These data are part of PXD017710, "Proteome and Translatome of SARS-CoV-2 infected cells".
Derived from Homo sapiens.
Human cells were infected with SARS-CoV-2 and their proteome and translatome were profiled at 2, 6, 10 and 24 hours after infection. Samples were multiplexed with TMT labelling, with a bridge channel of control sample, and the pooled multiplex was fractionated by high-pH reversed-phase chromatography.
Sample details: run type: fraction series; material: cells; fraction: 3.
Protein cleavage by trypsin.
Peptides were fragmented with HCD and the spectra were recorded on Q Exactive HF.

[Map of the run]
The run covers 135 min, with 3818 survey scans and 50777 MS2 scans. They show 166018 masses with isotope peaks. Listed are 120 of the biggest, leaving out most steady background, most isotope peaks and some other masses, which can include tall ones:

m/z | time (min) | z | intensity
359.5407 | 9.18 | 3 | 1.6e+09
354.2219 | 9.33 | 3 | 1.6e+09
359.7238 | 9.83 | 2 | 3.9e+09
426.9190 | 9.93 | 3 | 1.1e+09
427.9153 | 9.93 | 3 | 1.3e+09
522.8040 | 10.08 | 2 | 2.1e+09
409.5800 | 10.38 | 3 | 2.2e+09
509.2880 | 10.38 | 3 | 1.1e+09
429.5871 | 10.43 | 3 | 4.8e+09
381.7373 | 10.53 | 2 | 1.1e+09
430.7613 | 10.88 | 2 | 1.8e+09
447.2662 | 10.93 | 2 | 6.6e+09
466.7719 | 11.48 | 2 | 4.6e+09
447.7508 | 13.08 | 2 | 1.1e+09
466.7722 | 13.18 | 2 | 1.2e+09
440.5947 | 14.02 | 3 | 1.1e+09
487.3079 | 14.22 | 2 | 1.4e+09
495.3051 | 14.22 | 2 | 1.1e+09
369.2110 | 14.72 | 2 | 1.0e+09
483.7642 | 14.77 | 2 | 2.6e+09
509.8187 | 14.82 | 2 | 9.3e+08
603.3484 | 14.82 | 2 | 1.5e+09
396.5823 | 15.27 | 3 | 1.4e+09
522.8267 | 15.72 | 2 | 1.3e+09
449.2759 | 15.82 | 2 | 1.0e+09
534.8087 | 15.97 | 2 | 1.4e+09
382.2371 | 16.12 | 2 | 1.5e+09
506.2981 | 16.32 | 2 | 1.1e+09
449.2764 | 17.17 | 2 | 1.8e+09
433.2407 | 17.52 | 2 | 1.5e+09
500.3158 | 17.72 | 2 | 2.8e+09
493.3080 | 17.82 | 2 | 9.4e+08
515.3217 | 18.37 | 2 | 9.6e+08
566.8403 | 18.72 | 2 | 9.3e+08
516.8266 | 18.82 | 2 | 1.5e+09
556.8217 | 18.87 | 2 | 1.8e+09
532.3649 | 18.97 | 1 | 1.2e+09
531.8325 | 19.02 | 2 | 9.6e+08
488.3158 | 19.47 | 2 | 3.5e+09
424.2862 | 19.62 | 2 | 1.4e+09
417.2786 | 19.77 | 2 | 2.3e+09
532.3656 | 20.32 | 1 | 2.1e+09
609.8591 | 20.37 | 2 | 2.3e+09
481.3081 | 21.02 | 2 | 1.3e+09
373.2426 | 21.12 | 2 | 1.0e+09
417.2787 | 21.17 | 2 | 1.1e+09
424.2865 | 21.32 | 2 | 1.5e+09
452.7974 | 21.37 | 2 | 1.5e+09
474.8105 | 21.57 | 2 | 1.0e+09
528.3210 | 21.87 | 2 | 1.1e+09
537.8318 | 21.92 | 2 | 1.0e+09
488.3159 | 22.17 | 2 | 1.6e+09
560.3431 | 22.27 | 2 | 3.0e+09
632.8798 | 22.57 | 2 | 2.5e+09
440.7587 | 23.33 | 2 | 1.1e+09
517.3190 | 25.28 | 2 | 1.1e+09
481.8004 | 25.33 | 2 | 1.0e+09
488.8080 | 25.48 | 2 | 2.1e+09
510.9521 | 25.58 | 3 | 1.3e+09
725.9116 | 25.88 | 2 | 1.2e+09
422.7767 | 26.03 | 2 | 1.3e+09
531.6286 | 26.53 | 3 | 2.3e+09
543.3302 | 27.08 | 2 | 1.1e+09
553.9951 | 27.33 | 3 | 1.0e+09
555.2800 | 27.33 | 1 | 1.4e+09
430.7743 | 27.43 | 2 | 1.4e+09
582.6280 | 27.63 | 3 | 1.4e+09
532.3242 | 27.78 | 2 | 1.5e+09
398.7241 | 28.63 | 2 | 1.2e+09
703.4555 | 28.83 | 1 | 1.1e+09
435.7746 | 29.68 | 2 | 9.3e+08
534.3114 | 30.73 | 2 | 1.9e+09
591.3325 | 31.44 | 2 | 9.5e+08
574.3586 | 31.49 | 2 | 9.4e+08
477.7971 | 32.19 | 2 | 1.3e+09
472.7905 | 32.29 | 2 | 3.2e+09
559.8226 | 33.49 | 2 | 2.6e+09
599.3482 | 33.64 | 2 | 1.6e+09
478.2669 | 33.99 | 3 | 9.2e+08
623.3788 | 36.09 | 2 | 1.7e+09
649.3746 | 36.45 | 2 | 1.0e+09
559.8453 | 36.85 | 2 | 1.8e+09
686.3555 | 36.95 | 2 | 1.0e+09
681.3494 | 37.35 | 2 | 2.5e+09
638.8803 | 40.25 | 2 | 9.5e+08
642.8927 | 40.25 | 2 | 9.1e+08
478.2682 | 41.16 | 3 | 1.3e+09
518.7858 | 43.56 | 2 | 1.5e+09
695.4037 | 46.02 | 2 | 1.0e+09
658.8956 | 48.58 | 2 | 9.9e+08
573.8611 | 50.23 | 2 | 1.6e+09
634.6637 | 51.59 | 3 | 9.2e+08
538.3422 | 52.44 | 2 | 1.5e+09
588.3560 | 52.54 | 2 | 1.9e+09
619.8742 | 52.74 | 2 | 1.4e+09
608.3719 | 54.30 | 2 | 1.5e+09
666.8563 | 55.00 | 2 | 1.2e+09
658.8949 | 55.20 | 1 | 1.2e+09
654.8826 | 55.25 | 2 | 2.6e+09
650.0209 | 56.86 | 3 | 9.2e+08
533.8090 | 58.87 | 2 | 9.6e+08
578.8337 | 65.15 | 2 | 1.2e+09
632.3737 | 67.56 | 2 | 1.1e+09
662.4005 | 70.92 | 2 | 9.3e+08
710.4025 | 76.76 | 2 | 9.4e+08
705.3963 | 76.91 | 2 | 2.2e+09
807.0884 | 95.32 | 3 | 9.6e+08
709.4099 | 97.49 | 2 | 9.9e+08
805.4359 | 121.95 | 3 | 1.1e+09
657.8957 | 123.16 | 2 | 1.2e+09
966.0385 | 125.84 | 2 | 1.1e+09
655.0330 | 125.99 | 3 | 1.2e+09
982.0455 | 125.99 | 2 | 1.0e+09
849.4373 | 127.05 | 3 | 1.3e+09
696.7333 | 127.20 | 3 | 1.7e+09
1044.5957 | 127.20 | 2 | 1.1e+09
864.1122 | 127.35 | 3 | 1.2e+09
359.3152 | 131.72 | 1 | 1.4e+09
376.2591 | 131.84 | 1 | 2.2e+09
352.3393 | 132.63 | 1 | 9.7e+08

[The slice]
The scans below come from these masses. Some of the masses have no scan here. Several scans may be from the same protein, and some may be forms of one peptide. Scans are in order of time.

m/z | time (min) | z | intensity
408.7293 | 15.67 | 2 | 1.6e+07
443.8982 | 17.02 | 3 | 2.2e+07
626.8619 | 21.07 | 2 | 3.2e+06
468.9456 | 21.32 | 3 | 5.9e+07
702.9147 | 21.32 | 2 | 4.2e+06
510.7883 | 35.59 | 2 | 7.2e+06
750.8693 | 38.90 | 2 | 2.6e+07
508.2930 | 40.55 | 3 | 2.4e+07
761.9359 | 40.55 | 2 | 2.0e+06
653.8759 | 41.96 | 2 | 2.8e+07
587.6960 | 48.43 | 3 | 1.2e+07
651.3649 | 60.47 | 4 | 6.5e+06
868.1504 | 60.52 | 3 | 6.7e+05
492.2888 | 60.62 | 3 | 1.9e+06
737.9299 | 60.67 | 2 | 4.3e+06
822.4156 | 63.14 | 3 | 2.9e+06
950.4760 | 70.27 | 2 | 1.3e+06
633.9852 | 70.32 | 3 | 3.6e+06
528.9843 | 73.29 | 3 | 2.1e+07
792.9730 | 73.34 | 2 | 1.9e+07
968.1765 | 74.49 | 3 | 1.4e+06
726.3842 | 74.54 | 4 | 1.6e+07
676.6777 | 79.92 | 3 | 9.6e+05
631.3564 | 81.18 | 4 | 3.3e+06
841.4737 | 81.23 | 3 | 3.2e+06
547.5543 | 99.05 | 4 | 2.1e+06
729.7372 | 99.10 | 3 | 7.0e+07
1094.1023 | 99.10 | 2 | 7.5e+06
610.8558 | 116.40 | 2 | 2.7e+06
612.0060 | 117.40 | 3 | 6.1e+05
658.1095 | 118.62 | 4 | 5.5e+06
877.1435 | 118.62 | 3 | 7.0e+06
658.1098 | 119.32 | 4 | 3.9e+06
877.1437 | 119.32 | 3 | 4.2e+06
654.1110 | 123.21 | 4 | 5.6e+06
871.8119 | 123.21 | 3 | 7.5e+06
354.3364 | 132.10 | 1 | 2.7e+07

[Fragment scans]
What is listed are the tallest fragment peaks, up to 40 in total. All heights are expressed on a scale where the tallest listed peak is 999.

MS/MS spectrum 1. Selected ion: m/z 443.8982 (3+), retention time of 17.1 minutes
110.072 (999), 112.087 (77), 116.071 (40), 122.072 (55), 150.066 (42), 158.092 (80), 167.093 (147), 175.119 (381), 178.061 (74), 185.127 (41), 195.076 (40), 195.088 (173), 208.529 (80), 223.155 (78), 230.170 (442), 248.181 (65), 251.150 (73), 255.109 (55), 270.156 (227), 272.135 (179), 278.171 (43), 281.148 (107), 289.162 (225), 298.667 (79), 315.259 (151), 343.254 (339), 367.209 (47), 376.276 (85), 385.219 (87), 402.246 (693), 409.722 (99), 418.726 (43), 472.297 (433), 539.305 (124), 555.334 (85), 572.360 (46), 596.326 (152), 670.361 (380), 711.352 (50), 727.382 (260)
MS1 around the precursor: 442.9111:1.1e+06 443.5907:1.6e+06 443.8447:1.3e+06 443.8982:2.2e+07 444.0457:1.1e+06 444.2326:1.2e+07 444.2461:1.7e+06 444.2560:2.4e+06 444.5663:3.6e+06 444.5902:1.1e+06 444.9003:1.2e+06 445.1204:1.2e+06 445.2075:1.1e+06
Ions assigned:
175.12 → y1 +R
289.16 → y2 +N
402.25 → y3 +L
539.31 → y4 +H
270.16 → y4++
596.33 → y5 +G
298.67 → y5++
711.35 → y6 +D
343.25 → b1 +(tmt)-L
472.30 → b2 +E
158.09 → y1-NH3
272.14 → y2-NH3
385.22 → y3-NH3
555.33 → b3-CH4SO
670.36 → b4-CH4SO
727.38 → b5-CH4SO
315.26 → a1
167.09 → int. GH-CO
195.09 → int. GH
223.16 → int. HL-CO
251.15 → int. HL
110.07 → immonium H
112.09 → immonium R-NH3
230.17 → tag ion
Ranked matches:
1. (tmt)-LEM(ox)DGHLNR (prob. 99%)

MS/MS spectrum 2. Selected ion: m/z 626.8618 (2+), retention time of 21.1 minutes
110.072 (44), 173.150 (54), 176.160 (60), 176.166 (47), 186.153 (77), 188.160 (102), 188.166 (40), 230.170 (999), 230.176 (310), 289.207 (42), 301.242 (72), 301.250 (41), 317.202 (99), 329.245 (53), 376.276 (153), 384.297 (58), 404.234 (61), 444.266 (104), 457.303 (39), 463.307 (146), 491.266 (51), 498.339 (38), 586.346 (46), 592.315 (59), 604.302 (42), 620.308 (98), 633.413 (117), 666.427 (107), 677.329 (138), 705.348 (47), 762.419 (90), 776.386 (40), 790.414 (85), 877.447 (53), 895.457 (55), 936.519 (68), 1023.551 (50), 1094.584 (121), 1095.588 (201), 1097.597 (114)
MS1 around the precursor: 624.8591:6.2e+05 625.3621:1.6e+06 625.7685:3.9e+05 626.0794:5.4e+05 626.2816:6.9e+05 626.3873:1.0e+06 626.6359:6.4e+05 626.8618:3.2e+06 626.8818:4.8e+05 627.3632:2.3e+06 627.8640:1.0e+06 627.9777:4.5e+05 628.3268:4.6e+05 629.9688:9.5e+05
Ions assigned:
376.28 → y1 +K(tmt)
463.31 → y2 +S
633.41 → y4 +GL
936.52 → y7 +SSE
317.20 → b1 +(tmt)-S
404.23 → b2 +S
491.27 → b3 +S
620.31 → b4 +E
677.33 → b5 +G
790.41 → b6 +L
877.45 → b7 +S
289.21 → a1
592.32 → a4
762.42 → a6
230.17 → tag ion
Ranked matches:
1. (tmt)-SSSEGLSK(tmt) (prob. 99%)

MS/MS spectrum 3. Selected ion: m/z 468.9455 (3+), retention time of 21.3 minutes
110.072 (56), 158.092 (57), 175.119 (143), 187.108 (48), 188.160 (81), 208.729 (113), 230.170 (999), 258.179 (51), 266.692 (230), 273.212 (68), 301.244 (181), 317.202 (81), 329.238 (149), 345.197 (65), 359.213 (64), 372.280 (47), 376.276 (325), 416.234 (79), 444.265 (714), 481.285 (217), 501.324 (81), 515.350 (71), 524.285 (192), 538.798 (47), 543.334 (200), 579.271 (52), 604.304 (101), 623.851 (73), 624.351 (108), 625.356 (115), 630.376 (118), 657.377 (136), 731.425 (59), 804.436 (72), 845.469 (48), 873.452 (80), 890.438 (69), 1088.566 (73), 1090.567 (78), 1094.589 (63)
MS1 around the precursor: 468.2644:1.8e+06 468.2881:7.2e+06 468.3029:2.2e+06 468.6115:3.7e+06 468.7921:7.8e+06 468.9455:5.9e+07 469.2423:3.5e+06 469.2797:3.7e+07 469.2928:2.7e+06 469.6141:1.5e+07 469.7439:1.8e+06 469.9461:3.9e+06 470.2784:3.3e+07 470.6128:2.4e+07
Ions assigned:
376.28 → y1 +K(tmt)
266.69 → y2++ +R
481.29 → y6++
538.80 → y7++ +D
329.24 → b1 +(tmt)-V
444.27 → b2 +D
543.33 → b3 +V
657.38 → b4 +N
873.45 → b6 +TD
515.35 → y2-NH3
258.18 → y2-NH3++
630.38 → y3-NH3
731.43 → y4-NH3
845.47 → y5-NH3
301.24 → a1
230.17 → tag ion
Ranked matches:
1. (tmt)-VDVNTDRK(tmt) (prob. 99%)

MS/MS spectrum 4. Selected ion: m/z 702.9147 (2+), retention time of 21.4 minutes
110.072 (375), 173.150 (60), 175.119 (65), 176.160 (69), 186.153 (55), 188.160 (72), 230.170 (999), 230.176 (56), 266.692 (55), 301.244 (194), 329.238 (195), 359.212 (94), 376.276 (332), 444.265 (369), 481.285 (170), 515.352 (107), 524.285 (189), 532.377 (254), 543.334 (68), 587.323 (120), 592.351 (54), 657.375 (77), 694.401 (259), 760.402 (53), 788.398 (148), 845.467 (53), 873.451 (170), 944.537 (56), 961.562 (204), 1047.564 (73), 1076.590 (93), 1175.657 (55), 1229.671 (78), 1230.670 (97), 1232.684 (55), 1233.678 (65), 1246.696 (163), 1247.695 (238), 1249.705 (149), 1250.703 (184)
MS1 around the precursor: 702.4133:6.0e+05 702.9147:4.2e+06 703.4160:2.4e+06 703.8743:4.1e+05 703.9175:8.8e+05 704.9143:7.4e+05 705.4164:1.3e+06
Same neutral mass as scan 3, in a different charge state and at about the same time. The peaks in common include scan 3's b1, b2, b3, b4, b6, y1 and y6++.
Ions assigned:
376.28 → y1 +K(tmt)
532.38 → y2 +R
961.56 → y6
481.29 → y6++
1076.59 → y7 +D
329.24 → b1 +(tmt)-V
444.27 → b2 +D
543.33 → b3 +V
657.38 → b4 +N
873.45 → b6 +TD
515.35 → y2-NH3
845.47 → y5-NH3
944.54 → y6-NH3
301.24 → a1
694.40 → p-NH3++
230.17 → tag ion
Ranked matches:
1. (tmt)-VDVNTDRK(tmt) (prob. 99%)

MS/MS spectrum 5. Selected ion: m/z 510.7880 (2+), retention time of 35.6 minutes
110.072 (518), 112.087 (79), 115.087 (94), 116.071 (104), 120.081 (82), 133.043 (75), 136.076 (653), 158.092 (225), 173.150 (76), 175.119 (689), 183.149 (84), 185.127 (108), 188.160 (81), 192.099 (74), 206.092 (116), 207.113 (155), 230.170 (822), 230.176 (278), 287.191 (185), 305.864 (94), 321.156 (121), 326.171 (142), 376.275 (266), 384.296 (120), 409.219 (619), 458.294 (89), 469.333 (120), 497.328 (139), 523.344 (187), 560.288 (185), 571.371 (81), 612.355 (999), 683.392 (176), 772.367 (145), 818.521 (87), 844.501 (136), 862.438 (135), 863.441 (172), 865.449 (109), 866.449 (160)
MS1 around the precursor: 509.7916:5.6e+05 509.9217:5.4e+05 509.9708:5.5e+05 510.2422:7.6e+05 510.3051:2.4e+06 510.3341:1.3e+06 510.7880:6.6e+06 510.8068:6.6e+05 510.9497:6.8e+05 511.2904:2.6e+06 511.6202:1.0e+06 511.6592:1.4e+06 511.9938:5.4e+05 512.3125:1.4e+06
Ions assigned:
175.12 → y1 +R
409.22 → y3 +AY
287.19 → b1 +(tmt)-G
497.33 → b3 +PL
612.36 → b4 +D
683.39 → b5 +A
158.09 → y1-NH3
321.16 → y2-NH3
469.33 → a3
326.17 → int. PLD
112.09 → immonium R-NH3
136.08 → immonium Y
230.17 → tag ion
Ranked matches:
1. (tmt)-GPLDAYR (prob. 99%)

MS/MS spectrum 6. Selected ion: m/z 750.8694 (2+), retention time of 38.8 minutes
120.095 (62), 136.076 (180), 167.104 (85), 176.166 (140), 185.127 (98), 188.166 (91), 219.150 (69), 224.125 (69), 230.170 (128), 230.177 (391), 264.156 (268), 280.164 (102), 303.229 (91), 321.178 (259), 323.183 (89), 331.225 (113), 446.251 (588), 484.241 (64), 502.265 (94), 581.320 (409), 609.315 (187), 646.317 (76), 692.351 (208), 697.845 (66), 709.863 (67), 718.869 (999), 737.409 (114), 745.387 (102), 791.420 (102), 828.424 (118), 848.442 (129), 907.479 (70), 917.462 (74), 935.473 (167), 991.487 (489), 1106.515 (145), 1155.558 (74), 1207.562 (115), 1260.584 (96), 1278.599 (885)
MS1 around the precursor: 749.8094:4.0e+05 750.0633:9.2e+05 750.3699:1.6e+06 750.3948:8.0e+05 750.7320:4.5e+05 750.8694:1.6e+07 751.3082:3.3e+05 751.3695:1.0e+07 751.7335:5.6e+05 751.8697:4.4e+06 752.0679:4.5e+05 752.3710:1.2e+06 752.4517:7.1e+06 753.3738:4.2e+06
Ions assigned: -
Ranked matches: not identified

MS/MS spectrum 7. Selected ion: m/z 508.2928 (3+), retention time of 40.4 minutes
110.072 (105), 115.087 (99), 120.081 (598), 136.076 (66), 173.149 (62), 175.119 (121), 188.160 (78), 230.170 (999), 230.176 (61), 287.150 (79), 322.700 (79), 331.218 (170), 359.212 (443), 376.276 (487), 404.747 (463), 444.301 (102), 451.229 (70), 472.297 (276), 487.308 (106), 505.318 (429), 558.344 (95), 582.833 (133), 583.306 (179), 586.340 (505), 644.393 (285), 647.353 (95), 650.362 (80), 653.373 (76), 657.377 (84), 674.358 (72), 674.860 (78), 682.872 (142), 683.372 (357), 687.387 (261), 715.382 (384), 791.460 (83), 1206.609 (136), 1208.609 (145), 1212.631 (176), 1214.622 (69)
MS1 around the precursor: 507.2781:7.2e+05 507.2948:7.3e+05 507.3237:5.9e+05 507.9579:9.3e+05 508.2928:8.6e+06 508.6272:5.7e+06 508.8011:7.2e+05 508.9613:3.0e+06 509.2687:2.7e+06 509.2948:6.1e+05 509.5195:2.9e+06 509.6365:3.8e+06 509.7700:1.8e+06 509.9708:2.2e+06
Ions assigned:
376.28 → y1 +K(tmt)
505.32 → y2 +E
404.75 → y4++ +FR
582.83 → y7++ +LNE
359.21 → b1 +(tmt)-E
472.30 → b2 +L
586.34 → b3 +N
715.38 → b4 +E
487.31 → y2-H2O
644.39 → y3-NH3
322.70 → y3-NH3++
791.46 → y4-NH3
444.30 → a2
558.34 → a3
687.39 → a4
120.08 → immonium F
230.17 → tag ion
Ranked matches:
1. (tmt)-ELNEFREK(tmt) (prob. 99%)

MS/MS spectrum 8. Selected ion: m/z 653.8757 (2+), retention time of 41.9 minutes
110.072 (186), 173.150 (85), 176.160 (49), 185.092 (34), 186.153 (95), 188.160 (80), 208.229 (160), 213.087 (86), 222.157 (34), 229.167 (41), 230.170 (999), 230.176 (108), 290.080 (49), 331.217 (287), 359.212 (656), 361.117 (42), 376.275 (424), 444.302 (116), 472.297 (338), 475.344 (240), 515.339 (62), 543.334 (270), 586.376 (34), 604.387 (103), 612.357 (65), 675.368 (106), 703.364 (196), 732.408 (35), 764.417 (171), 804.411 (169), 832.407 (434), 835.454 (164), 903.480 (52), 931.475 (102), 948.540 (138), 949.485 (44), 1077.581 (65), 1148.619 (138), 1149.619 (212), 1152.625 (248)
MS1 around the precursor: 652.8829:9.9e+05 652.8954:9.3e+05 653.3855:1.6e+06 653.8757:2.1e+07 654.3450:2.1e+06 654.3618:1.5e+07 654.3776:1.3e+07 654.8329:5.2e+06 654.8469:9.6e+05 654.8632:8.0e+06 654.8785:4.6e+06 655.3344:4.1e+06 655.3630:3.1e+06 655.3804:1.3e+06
Ions assigned:
376.28 → y1 +K(tmt)
475.34 → y2 +V
604.39 → y3 +E
764.42 → y4 +C(cam)
835.45 → y5 +A
948.54 → y6 +L
359.21 → b1 +(tmt)-E
472.30 → b2 +L
543.33 → b3 +A
703.36 → b4 +C(cam)
832.41 → b5 +E
931.48 → b6 +V
586.38 → y3-H2O
331.22 → a1
444.30 → a2
515.34 → a3
675.37 → a4
804.41 → a5
903.48 → a6
290.08 → int. C(cam)E
361.12 → int. AC(cam)E
230.17 → tag ion
Ranked matches:
1. (tmt)-ELAC(cam)EVK(tmt) (prob. 99%)

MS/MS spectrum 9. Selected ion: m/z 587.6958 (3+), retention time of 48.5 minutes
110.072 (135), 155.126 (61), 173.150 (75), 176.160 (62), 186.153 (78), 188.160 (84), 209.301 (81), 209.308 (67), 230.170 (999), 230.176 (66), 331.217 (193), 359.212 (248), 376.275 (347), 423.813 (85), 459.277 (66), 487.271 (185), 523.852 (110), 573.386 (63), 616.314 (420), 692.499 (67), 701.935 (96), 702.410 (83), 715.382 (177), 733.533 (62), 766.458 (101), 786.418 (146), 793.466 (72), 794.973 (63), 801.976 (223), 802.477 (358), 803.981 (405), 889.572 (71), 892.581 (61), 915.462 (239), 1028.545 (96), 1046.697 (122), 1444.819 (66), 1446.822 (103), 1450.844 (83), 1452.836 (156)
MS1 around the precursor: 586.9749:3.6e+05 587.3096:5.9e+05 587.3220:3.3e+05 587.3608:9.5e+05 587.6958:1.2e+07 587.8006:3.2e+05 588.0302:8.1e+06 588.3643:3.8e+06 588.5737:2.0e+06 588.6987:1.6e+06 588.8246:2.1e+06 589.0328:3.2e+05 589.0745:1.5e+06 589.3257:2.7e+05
Ions assigned:
376.28 → y1 +K(tmt)
733.53 → y2 +K(tmt)
423.81 → y3++ +L
1046.70 → y5 +AE
523.85 → y5++
573.39 → y6++ +V
701.94 → y8++ +QE
359.21 → b1 +(tmt)-E
487.27 → b2 +Q
616.31 → b3 +E
715.38 → b4 +V
786.42 → b5 +A
915.46 → b6 +E
1028.55 → b7 +L
331.22 → a1
459.28 → a2
230.17 → tag ion
Ranked matches:
1. (tmt)-EQEVAELK(tmt)K(tmt) (prob. 99%)

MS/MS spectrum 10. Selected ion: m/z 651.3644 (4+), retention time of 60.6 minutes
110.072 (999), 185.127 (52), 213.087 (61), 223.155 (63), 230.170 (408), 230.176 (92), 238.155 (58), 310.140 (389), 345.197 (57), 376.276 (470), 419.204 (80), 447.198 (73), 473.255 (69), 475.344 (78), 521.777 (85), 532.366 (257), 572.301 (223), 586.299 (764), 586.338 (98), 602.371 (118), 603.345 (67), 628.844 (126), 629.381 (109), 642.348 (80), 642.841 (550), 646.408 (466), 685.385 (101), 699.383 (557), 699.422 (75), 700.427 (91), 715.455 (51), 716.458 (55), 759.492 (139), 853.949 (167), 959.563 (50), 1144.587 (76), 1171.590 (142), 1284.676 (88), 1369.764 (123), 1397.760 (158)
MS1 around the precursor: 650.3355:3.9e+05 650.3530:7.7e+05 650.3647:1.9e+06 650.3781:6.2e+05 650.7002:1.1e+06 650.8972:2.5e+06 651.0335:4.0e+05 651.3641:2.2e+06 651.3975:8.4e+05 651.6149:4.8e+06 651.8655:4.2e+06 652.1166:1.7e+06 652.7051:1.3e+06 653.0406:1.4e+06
Ions assigned:
376.28 → y1 +K(tmt)
475.34 → y2 +V
532.37 → y3 +G
646.41 → y4 +N
759.49 → y5 +L
603.35 → y9++
521.78 → b7++
1171.59 → b8 +E
586.30 → b8++
1284.68 → b9 +I
642.84 → b9++
1397.76 → b10 +L
699.38 → b10++
853.95 → b13++ +PPD
629.38 → y4-NH3
1369.76 → a10
213.09 → int. PD
310.14 → int. PPD
447.20 → int. PPDH
110.07 → immonium H
230.17 → tag ion
Ranked matches:
1. (tmt)-VANREENEILPPDHLNGVK(tmt) (prob. 99%)

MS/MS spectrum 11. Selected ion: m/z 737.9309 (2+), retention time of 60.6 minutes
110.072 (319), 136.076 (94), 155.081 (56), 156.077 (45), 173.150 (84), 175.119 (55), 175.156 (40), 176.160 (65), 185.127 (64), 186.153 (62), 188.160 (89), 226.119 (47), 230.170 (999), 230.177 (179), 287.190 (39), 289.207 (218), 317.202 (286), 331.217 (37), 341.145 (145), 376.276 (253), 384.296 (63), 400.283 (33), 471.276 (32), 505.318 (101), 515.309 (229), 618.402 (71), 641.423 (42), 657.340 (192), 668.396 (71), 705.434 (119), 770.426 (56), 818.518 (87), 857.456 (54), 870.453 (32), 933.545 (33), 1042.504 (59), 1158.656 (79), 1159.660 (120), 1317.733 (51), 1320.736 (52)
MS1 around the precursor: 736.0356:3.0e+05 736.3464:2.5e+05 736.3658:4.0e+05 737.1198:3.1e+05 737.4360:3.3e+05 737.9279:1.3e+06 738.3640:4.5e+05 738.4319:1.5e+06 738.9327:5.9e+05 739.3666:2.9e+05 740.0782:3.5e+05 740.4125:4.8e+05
Ions assigned:
376.28 → y1 +K(tmt)
505.32 → y2 +E
618.40 → y3 +L
705.43 → y4 +S
818.52 → y5 +L
933.55 → y6 +D
1158.66 → y9 +PGA
317.20 → b1 +(tmt)-S
471.28 → b3 +PG
657.34 → b5 +AD
770.43 → b6 +L
857.46 → b7 +S
289.21 → a1
226.12 → int. PGA
341.15 → int. PGAD
230.17 → tag ion
Ranked matches:
1. (tmt)-SPGADLSLEK(tmt) (prob. 99%)

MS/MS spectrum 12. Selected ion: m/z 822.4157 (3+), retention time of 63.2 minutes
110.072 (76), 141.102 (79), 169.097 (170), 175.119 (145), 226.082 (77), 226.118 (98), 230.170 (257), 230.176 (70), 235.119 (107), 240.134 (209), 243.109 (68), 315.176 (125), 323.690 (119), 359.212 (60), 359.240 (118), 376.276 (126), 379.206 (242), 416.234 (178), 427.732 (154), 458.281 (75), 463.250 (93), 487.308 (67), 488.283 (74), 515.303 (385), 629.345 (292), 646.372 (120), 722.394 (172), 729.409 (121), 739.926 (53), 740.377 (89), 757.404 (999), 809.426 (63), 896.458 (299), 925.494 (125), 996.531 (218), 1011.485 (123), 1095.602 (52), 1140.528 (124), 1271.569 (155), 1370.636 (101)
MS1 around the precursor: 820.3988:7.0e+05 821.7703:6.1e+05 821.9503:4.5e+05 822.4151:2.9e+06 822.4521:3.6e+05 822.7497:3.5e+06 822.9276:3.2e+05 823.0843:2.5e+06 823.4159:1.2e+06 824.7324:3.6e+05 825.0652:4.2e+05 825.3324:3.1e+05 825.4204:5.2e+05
Ions assigned:
175.12 → y1 +R
359.24 → y3 +AL
488.28 → y4 +E
722.39 → y6 +PH
809.43 → y7 +S
896.46 → y8 +S
1011.49 → y9 +D
1140.53 → y10 +E
1271.57 → y11 +M
1370.64 → y12 +V
359.21 → b1 +(tmt)-E
416.23 → b2 +G
515.30 → b3 +V
629.35 → b4 +N
757.40 → b5 +Q
925.49 → b7 +PA
996.53 → b8 +A
1095.60 → b9 +V
740.38 → b5-NH3
487.31 → a3
729.41 → a5
141.10 → int. PA-CO
169.10 → int. PA
226.12 → int. QP
235.12 → int. PH
240.13 → int. PAA
243.11 → int. NQ
110.07 → immonium H
230.17 → tag ion
Ranked matches:
1. (tmt)-EGVNQPAAVVMEDSSPHEALR (prob. 99%)

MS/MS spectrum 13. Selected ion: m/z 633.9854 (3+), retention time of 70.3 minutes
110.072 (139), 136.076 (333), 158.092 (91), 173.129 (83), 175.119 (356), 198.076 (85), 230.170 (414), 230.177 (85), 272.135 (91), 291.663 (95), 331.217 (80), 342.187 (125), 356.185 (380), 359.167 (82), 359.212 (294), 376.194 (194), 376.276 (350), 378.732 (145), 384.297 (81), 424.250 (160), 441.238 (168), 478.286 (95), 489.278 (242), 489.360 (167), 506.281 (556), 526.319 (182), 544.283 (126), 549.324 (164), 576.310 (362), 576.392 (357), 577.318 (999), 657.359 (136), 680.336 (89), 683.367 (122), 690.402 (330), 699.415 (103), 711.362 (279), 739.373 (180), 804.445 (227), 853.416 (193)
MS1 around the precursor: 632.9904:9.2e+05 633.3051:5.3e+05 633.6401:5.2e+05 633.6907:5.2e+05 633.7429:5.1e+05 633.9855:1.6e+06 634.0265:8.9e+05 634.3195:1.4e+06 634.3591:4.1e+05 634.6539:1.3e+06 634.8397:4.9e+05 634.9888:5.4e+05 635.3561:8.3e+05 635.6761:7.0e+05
Ions assigned:
175.12 → y1 +R
376.19 → y3 +SN
489.28 → y4 +L
576.31 → y5 +S
739.37 → y6 +Y
853.42 → y7 +N
359.21 → b1 +(tmt)-E
506.28 → b2 +F
577.32 → b3 +A
690.40 → b4 +L
804.45 → b5 +N
158.09 → y1-NH3
272.14 → y2-NH3
359.17 → y3-NH3
331.22 → a1
478.29 → a2
549.32 → a3
136.08 → immonium Y
230.17 → tag ion
Ranked matches:
1. (tmt)-EFALNNENYSLSNR (prob. 99%)

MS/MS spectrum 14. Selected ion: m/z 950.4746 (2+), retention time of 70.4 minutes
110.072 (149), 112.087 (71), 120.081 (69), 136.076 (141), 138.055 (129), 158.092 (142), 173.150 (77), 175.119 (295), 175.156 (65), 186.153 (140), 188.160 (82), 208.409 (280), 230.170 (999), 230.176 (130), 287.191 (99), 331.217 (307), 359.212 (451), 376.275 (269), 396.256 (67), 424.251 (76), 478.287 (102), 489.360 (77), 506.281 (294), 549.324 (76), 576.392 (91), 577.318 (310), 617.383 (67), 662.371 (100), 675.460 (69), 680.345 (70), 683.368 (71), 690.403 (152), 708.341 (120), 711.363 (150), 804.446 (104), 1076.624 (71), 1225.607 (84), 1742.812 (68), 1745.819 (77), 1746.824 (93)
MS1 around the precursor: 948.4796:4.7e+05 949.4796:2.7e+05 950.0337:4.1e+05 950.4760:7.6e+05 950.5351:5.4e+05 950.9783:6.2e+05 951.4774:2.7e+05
The same neutral mass as scan 13, at another charge and at about the same time. Recurring here: that scan's b1, b2, b3, b4, b5 and y1.
Ions assigned:
175.12 → y1 +R
359.21 → b1 +(tmt)-E
506.28 → b2 +F
577.32 → b3 +A
690.40 → b4 +L
804.45 → b5 +N
158.09 → y1-NH3
331.22 → a1
478.29 → a2
549.32 → a3
112.09 → immonium R-NH3
120.08 → immonium F
136.08 → immonium Y
230.17 → tag ion
Ranked matches:
1. (tmt)-EFALNNENYSLSNR (prob. 90%)

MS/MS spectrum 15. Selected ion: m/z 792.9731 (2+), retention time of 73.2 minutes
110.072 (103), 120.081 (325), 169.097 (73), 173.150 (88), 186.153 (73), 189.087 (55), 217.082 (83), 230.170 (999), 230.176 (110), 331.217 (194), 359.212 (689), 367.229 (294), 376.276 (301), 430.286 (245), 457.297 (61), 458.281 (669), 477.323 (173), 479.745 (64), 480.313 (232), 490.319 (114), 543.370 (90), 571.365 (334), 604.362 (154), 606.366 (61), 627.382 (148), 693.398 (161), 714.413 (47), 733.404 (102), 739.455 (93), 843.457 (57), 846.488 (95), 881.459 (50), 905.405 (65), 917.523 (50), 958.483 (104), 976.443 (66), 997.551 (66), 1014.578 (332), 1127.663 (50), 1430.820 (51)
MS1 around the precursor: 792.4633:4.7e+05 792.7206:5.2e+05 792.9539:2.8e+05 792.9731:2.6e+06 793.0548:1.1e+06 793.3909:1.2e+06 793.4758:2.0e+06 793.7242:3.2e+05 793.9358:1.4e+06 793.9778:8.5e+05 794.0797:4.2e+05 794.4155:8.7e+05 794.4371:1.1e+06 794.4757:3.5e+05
Ions assigned:
376.28 → y1 +K(tmt)
490.32 → y2 +N
604.36 → y3 +N
733.40 → y4 +E
846.49 → y5 +L
917.52 → y6 +A
1014.58 → y7 +P
1127.66 → y8 +L
359.21 → b1 +(tmt)-E
458.28 → b2 +V
571.37 → b3 +L
739.46 → b5 +PA
997.55 → y7-NH3
331.22 → a1
430.29 → a2
543.37 → a3
169.10 → int. PA
230.17 → tag ion
Ranked matches:
1. (tmt)-EVLPALENNK(tmt) (prob. 99%)

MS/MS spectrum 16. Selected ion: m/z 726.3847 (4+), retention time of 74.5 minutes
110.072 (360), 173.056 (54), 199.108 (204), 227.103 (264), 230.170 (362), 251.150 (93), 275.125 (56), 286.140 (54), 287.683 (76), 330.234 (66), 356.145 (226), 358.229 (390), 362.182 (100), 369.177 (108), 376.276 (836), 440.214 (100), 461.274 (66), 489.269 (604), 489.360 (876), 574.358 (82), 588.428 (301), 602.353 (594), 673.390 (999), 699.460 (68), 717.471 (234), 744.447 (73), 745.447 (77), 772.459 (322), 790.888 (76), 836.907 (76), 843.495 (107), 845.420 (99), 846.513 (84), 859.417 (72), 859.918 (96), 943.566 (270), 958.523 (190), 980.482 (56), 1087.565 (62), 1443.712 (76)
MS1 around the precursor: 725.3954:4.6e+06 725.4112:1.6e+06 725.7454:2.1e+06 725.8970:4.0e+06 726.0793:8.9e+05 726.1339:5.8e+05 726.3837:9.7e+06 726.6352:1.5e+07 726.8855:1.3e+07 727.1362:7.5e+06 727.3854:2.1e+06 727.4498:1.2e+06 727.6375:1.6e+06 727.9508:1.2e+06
Ions assigned:
376.28 → y1 +K(tmt)
489.36 → y2 +L
588.43 → y3 +V
717.47 → y4 +E
846.51 → y5 +E
943.57 → y6 +P
358.23 → b1 +(tmt)-Q
489.27 → b2 +M
602.35 → b3 +I
673.39 → b4 +A
772.46 → b5 +V
843.50 → b6 +A
958.52 → b7 +D
1087.57 → b8 +E
1443.71 → b11 +NQN
790.89 → b12++ +H
859.42 → b13++ +H
980.48 → b15++ +LE
699.46 → y4-H2O
330.23 → a1
461.27 → a2
574.36 → a3
199.11 → int. EP-CO
227.10 → int. EP
251.15 → int. HL
275.13 → int. HH
286.14 → int. VAD
356.15 → int. EPE
110.07 → immonium H
230.17 → tag ion
859.92 → b13++ isotope
Ranked matches:
1. (tmt)-QMIAVADENQNHHLEPEEVLK(tmt) (prob. 99%)

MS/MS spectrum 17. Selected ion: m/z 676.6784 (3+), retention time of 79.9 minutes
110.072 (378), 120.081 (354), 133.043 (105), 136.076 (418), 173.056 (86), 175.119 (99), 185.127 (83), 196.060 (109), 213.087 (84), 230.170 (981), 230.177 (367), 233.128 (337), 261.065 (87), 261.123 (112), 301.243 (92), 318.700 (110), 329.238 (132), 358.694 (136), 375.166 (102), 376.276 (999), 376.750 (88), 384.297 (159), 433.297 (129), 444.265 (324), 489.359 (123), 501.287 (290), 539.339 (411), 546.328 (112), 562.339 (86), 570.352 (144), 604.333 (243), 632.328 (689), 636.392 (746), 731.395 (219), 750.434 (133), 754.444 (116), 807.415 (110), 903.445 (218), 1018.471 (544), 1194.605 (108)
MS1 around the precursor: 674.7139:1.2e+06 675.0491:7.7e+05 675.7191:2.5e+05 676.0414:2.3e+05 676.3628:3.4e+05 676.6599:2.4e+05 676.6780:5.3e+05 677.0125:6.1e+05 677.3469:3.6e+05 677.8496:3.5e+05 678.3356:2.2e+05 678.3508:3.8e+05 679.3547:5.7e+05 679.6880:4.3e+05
Ions assigned:
376.28 → y1 +K(tmt)
539.34 → y2 +Y
636.39 → y3 +P
318.70 → y3++
750.43 → y4 +N
329.24 → b1 +(tmt)-V
444.27 → b2 +D
501.29 → b3 +G
632.33 → b4 +M
731.40 → b5 +V
903.45 → b7 +GD
1018.47 → b8 +D
301.24 → a1
604.33 → a4
173.06 → int. DG
213.09 → int. DP
233.13 → int. PY-CO
261.12 → int. PY
375.17 → int. PYN
136.08 → immonium Y
230.17 → tag ion
Ranked matches:
1. (tmt)-VDGMVGDDPYNPYK(tmt) (prob. 99%)

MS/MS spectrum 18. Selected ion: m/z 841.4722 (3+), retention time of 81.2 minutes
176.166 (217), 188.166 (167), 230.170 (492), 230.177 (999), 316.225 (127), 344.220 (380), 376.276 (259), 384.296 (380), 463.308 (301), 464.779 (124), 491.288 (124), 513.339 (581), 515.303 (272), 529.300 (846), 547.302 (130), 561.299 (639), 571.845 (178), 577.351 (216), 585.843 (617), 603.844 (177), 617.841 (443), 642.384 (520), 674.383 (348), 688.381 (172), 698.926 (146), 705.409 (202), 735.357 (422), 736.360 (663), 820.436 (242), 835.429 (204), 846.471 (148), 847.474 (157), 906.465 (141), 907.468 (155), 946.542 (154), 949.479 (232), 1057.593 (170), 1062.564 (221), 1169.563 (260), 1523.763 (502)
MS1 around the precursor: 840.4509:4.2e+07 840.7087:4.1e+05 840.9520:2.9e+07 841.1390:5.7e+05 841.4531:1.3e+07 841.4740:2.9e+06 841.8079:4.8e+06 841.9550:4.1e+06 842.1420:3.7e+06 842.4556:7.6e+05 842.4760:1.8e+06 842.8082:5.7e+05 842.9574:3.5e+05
Ions assigned:
376.28 → y1 +K(tmt)
463.31 → y2 +S
577.35 → y3 +N
705.41 → y4 +Q
820.44 → y5 +D
949.48 → y6 +E
1062.56 → y7 +L
561.30 → b5++
617.84 → b6++ +I
674.38 → b7++ +L
688.38 → y4-NH3
1057.59 → b5-CH4SO
230.17 → tag ion
Ranked matches:
1. (tmt)-K(tmt)M(ox)EEEILLLEDQNSK(tmt) (prob. 99%)

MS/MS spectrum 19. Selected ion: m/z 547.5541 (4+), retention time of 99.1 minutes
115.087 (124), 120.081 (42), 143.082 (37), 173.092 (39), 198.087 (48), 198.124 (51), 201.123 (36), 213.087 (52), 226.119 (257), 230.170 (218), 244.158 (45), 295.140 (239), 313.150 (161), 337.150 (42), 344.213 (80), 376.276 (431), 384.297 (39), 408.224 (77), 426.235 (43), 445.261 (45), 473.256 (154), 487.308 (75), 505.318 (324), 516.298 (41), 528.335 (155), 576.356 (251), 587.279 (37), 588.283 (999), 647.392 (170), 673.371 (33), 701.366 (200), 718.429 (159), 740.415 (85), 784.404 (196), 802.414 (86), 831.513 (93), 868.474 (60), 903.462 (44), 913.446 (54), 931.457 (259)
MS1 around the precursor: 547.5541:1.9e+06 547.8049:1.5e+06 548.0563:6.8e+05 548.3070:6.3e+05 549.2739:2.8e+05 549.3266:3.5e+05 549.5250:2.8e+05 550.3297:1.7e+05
Ions assigned:
376.28 → y1 +K(tmt)
505.32 → y2 +E
576.36 → y3 +A
647.39 → y4 +A
718.43 → y5 +A
831.51 → y6 +L
344.21 → b1 +(tmt)-N
473.26 → b2 +E
588.28 → b3 +D
701.37 → b4 +I
802.41 → b5 +T
931.46 → b6 +E
487.31 → y2-H2O
244.16 → y2-H2O++
784.40 → b5-H2O
913.45 → b6-H2O
445.26 → a2
673.37 → a4
903.46 → a6
115.09 → int. AA-CO
143.08 → int. AA
198.12 → int. PQ-CO
201.12 → int. SI
226.12 → int. PQ
295.14 → int. PQS-H2O
313.15 → int. PQS
426.24 → int. PQSI
230.17 → tag ion
Ranked matches:
1. (tmt)-NEDITEPQSILAAAEK(tmt) (prob. 99%)

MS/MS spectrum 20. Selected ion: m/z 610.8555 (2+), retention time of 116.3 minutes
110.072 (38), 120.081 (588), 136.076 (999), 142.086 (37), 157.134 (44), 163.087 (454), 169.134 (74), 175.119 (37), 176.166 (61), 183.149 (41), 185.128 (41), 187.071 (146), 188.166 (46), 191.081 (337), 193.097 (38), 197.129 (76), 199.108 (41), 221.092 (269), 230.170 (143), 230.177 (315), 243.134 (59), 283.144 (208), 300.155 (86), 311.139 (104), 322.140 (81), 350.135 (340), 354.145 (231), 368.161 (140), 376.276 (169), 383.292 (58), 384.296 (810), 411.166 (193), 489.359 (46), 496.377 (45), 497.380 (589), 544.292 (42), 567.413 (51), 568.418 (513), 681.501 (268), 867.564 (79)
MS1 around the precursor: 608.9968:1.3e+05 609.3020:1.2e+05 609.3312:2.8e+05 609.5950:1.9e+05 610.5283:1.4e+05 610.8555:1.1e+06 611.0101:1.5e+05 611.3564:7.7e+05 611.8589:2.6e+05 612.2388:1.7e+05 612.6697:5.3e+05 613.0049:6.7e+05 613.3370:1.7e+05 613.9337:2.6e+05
Ions assigned: -
Ranked matches: no confident match

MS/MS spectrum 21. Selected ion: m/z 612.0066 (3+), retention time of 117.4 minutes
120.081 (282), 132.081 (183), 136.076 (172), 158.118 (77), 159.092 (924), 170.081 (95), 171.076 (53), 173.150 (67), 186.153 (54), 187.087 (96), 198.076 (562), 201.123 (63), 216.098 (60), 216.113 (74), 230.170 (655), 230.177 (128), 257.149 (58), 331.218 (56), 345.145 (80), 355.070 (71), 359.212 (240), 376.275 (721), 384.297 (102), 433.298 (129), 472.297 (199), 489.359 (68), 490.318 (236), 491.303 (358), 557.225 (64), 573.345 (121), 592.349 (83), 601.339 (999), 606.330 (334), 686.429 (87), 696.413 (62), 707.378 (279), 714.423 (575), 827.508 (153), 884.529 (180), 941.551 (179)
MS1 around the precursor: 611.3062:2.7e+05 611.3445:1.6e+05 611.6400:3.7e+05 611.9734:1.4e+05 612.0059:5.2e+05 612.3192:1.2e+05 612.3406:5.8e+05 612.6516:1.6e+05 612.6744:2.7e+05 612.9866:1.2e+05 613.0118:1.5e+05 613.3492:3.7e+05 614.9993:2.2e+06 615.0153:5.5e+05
Ions assigned:
376.28 → y1 +K(tmt)
491.30 → y2 +D
606.33 → y3 +D
707.38 → y4 +T
359.21 → b1 +(tmt)-E
472.30 → b2 +L
601.34 → b3 +E
714.42 → b4 +L
827.51 → b5 +L
884.53 → b6 +G
941.55 → b7 +G
696.41 → b4-H2O
331.22 → a1
573.35 → a3
686.43 → a4
159.09 → immonium W
230.17 → tag ion
Ranked matches:
1. (tmt)-ELELLGGWTDDK(tmt) (prob. 99%)

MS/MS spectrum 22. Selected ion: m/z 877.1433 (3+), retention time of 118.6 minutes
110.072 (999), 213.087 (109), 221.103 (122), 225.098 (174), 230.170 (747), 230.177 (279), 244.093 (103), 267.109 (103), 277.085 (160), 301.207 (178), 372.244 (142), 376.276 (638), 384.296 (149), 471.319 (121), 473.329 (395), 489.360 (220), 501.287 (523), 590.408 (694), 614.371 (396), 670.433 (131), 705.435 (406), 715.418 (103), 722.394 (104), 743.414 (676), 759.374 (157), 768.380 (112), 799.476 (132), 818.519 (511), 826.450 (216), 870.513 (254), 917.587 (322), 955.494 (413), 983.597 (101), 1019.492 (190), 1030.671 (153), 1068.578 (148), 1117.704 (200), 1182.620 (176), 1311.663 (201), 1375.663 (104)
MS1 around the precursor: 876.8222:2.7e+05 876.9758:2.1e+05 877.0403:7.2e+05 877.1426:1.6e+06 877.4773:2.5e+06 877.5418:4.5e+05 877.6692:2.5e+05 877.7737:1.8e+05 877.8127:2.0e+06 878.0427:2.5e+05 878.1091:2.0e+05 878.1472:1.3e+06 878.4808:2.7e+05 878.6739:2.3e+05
Ions assigned:
376.28 → y1 +K(tmt)
489.36 → y2 +L
590.41 → y3 +T
705.44 → y4 +D
818.52 → y5 +I
917.59 → y6 +V
1030.67 → y7 +L
1117.70 → y8 +S
301.21 → b1 +(tmt)-A
372.24 → b2 +A
501.29 → b3 +E
614.37 → b4 +L
743.41 → b5 +E
1019.49 → b7 +M(ox)E
1375.66 → b10 +LNE
826.45 → b6-CH4SO
955.49 → b7-CH4SO
1068.58 → b8-CH4SO
1182.62 → b9-CH4SO
1311.66 → b10-CH4SO
715.42 → a5
225.10 → int. HS
244.09 → int. NE
267.11 → int. EH
277.09 → int. EM(ox)
110.07 → immonium H
230.17 → tag ion
Ranked matches:
1. (tmt)-AAELEM(ox)ELNEHSLVIDTLK(tmt) (prob. 99%)

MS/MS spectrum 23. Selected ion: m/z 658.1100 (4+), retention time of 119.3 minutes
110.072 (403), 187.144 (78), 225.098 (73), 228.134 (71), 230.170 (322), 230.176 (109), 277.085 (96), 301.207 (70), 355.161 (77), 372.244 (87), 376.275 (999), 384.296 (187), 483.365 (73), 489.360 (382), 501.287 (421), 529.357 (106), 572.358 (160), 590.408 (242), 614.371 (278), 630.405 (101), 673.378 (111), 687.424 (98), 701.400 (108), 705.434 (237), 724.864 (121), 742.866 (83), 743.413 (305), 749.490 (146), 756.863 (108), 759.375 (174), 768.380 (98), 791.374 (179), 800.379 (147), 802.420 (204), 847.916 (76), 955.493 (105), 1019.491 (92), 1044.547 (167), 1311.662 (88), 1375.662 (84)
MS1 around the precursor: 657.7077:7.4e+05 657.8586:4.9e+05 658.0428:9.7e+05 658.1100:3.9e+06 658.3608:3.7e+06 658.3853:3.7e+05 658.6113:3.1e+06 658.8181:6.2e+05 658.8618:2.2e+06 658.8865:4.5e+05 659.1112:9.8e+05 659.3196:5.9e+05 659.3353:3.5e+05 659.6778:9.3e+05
The same neutral mass as scan 22, at another charge. The peaks in common include that scan's b4, b5, b7, b10, y1, y2, y3 and y4.
Ions assigned:
376.28 → y1 +K(tmt)
489.36 → y2 +L
590.41 → y3 +T
705.43 → y4 +D
301.21 → b1 +(tmt)-A
372.24 → b2 +A
501.29 → b3 +E
614.37 → b4 +L
743.41 → b5 +E
1019.49 → b7 +M(ox)E
1375.66 → b10 +LNE
756.86 → b11++ +H
800.38 → b12++ +S
687.42 → y4-H2O
955.49 → b7-CH4SO
1311.66 → b10-CH4SO
791.37 → b12-H2O++
847.92 → b13-H2O++
225.10 → int. HS
228.13 → int. LN
277.09 → int. EM(ox)
110.07 → immonium H
230.17 → tag ion
Ranked matches:
1. (tmt)-AAELEM(ox)ELNEHSLVIDTLK(tmt) (prob. 99%)

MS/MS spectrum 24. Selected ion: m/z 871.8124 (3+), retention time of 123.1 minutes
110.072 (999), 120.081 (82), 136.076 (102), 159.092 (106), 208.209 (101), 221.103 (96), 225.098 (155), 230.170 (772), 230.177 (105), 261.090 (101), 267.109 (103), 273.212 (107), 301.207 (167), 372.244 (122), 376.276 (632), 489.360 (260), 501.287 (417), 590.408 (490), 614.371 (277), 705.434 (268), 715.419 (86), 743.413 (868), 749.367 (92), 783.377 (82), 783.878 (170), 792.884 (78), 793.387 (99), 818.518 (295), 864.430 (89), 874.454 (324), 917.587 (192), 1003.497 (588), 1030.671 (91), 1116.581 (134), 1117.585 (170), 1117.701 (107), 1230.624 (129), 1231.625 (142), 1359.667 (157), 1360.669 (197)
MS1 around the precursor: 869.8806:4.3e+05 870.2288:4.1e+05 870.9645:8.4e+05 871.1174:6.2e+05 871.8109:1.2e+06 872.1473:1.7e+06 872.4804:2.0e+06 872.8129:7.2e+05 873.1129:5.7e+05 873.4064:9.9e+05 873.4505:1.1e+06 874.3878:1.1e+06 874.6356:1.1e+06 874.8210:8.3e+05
Against scan 22, this peptide measures about 15.99 Da lighter. Shared peaks include that scan's y1, y2, y3, y4, y5, y6, y7 and y8. Moved by the same mass: scan 22's b7 to 1003.50, b10 to 1359.67.
Ions assigned:
376.28 → y1 +K(tmt)
489.36 → y2 +L
590.41 → y3 +T
705.43 → y4 +D
818.52 → y5 +I
917.59 → y6 +V
1030.67 → y7 +L
1117.70 → y8 +S
301.21 → b1 +(tmt)-A
372.24 → b2 +A
501.29 → b3 +E
614.37 → b4 +L
743.41 → b5 +E
874.45 → b6 +M
1003.50 → b7 +E
1116.58 → b8 +L
1230.62 → b9 +N
1359.67 → b10 +E
783.38 → b12-H2O++
273.21 → a1
715.42 → a5
225.10 → int. HS
261.09 → int. EM
267.11 → int. EH
110.07 → immonium H
230.17 → tag ion
1117.59 → b8 isotope
1231.63 → b9 isotope
1360.67 → b10 isotope
Ranked matches:
1. (tmt)-AAELEMELNEHSLVIDTLK(tmt) (prob. 99%)

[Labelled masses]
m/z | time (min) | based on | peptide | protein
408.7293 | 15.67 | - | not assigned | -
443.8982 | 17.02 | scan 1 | (tmt)-LEM(ox)DGHLNR | SDF4
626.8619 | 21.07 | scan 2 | (tmt)-SSSEGLSK(tmt) | LUZP1
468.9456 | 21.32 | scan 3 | (tmt)-VDVNTDRK(tmt) | SDF4
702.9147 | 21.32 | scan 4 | (tmt)-VDVNTDRK(tmt) | SDF4
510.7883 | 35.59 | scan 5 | (tmt)-GPLDAYR | ACOX3
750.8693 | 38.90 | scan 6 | not assigned | -
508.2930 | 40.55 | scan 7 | (tmt)-ELNEFREK(tmt) | PFDN2
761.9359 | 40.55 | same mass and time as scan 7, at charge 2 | (tmt)-ELNEFREK(tmt) | PFDN2
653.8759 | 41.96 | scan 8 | (tmt)-ELAC(cam)EVK(tmt) | MYH10
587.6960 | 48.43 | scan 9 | (tmt)-EQEVAELK(tmt)K(tmt) | MYH10
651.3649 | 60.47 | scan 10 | (tmt)-VANREENEILPPDHLNGVK(tmt) | SDF4
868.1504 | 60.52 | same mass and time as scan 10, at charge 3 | (tmt)-VANREENEILPPDHLNGVK(tmt) | SDF4
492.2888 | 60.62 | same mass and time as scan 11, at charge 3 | (tmt)-SPGADLSLEK(tmt) | ACOX3
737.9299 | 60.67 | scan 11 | (tmt)-SPGADLSLEK(tmt) | ACOX3
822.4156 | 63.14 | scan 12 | (tmt)-EGVNQPAAVVMEDSSPHEALR | LUZP1
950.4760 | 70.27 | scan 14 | (tmt)-EFALNNENYSLSNR | LUZP1
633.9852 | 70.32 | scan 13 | (tmt)-EFALNNENYSLSNR | LUZP1
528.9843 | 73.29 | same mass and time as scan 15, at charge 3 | (tmt)-EVLPALENNK(tmt) | PFDN2
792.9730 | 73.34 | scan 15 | (tmt)-EVLPALENNK(tmt) | PFDN2
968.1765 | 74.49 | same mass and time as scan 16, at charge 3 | (tmt)-QMIAVADENQNHHLEPEEVLK(tmt) | SDF4
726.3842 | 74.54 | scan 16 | (tmt)-QMIAVADENQNHHLEPEEVLK(tmt) | SDF4
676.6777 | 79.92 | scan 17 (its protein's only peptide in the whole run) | (tmt)-VDGMVGDDPYNPYK(tmt) | LOX (rests on one peptide)
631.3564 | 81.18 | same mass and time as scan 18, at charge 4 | (tmt)-K(tmt)M(ox)EEEILLLEDQNSK(tmt) | MYH10
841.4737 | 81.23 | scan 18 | (tmt)-K(tmt)M(ox)EEEILLLEDQNSK(tmt) | MYH10
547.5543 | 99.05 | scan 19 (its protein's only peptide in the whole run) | (tmt)-NEDITEPQSILAAAEK(tmt) | GSTK1 (rests on one peptide)
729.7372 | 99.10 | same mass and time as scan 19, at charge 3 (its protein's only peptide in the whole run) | (tmt)-NEDITEPQSILAAAEK(tmt) | GSTK1 (rests on one peptide)
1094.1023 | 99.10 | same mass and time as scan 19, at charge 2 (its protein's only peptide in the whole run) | (tmt)-NEDITEPQSILAAAEK(tmt) | GSTK1 (rests on one peptide)
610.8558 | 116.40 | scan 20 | not assigned | -
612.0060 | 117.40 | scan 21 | (tmt)-ELELLGGWTDDK(tmt) | SH3BP4
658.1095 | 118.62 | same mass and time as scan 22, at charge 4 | (tmt)-AAELEM(ox)ELNEHSLVIDTLK(tmt) | PFDN2
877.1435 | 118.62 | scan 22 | (tmt)-AAELEM(ox)ELNEHSLVIDTLK(tmt) | PFDN2
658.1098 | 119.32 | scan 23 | (tmt)-AAELEM(ox)ELNEHSLVIDTLK(tmt) | PFDN2
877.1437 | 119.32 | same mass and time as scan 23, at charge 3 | (tmt)-AAELEM(ox)ELNEHSLVIDTLK(tmt) | PFDN2
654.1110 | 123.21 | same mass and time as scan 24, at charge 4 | (tmt)-AAELEMELNEHSLVIDTLK(tmt) | PFDN2
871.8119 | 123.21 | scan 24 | (tmt)-AAELEMELNEHSLVIDTLK(tmt) | PFDN2
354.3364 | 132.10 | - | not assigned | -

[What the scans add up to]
- Scans 1, 3, 4, 10 and 16: 4 peptides of 45 kDa calcium-binding protein (SDF4, Q9BRK5). These scans cover residues 48-75, 110-117 and 321-341 of its 362 residues.
- Scans 2, 12, 13 and 14: 3 peptides of Leucine zipper protein 1 (LUZP1, Q86V48). These scans cover residues 406-419, 573-580 and 625-645 of its 1076 residues.
- Scans 5 and 11: 2 peptides of Peroxisomal acyl-coenzyme A oxidase 3 (ACOX3, O15254). These scans cover residues 19-25 and 64-73 of its 700 residues.
- Scans 7, 15, 22, 23 and 24: 3 peptides of Prefoldin subunit 2 (PFDN2, Q9UHV9). These scans cover residues 44-62, 85-94 and 114-121 of its 154 residues.
- Scans 8, 9 and 18: 3 peptides of Myosin-10 (MYH10, P35580). These scans cover residues 982-996, 1173-1181 and 1235-1241 of its 1976 residues.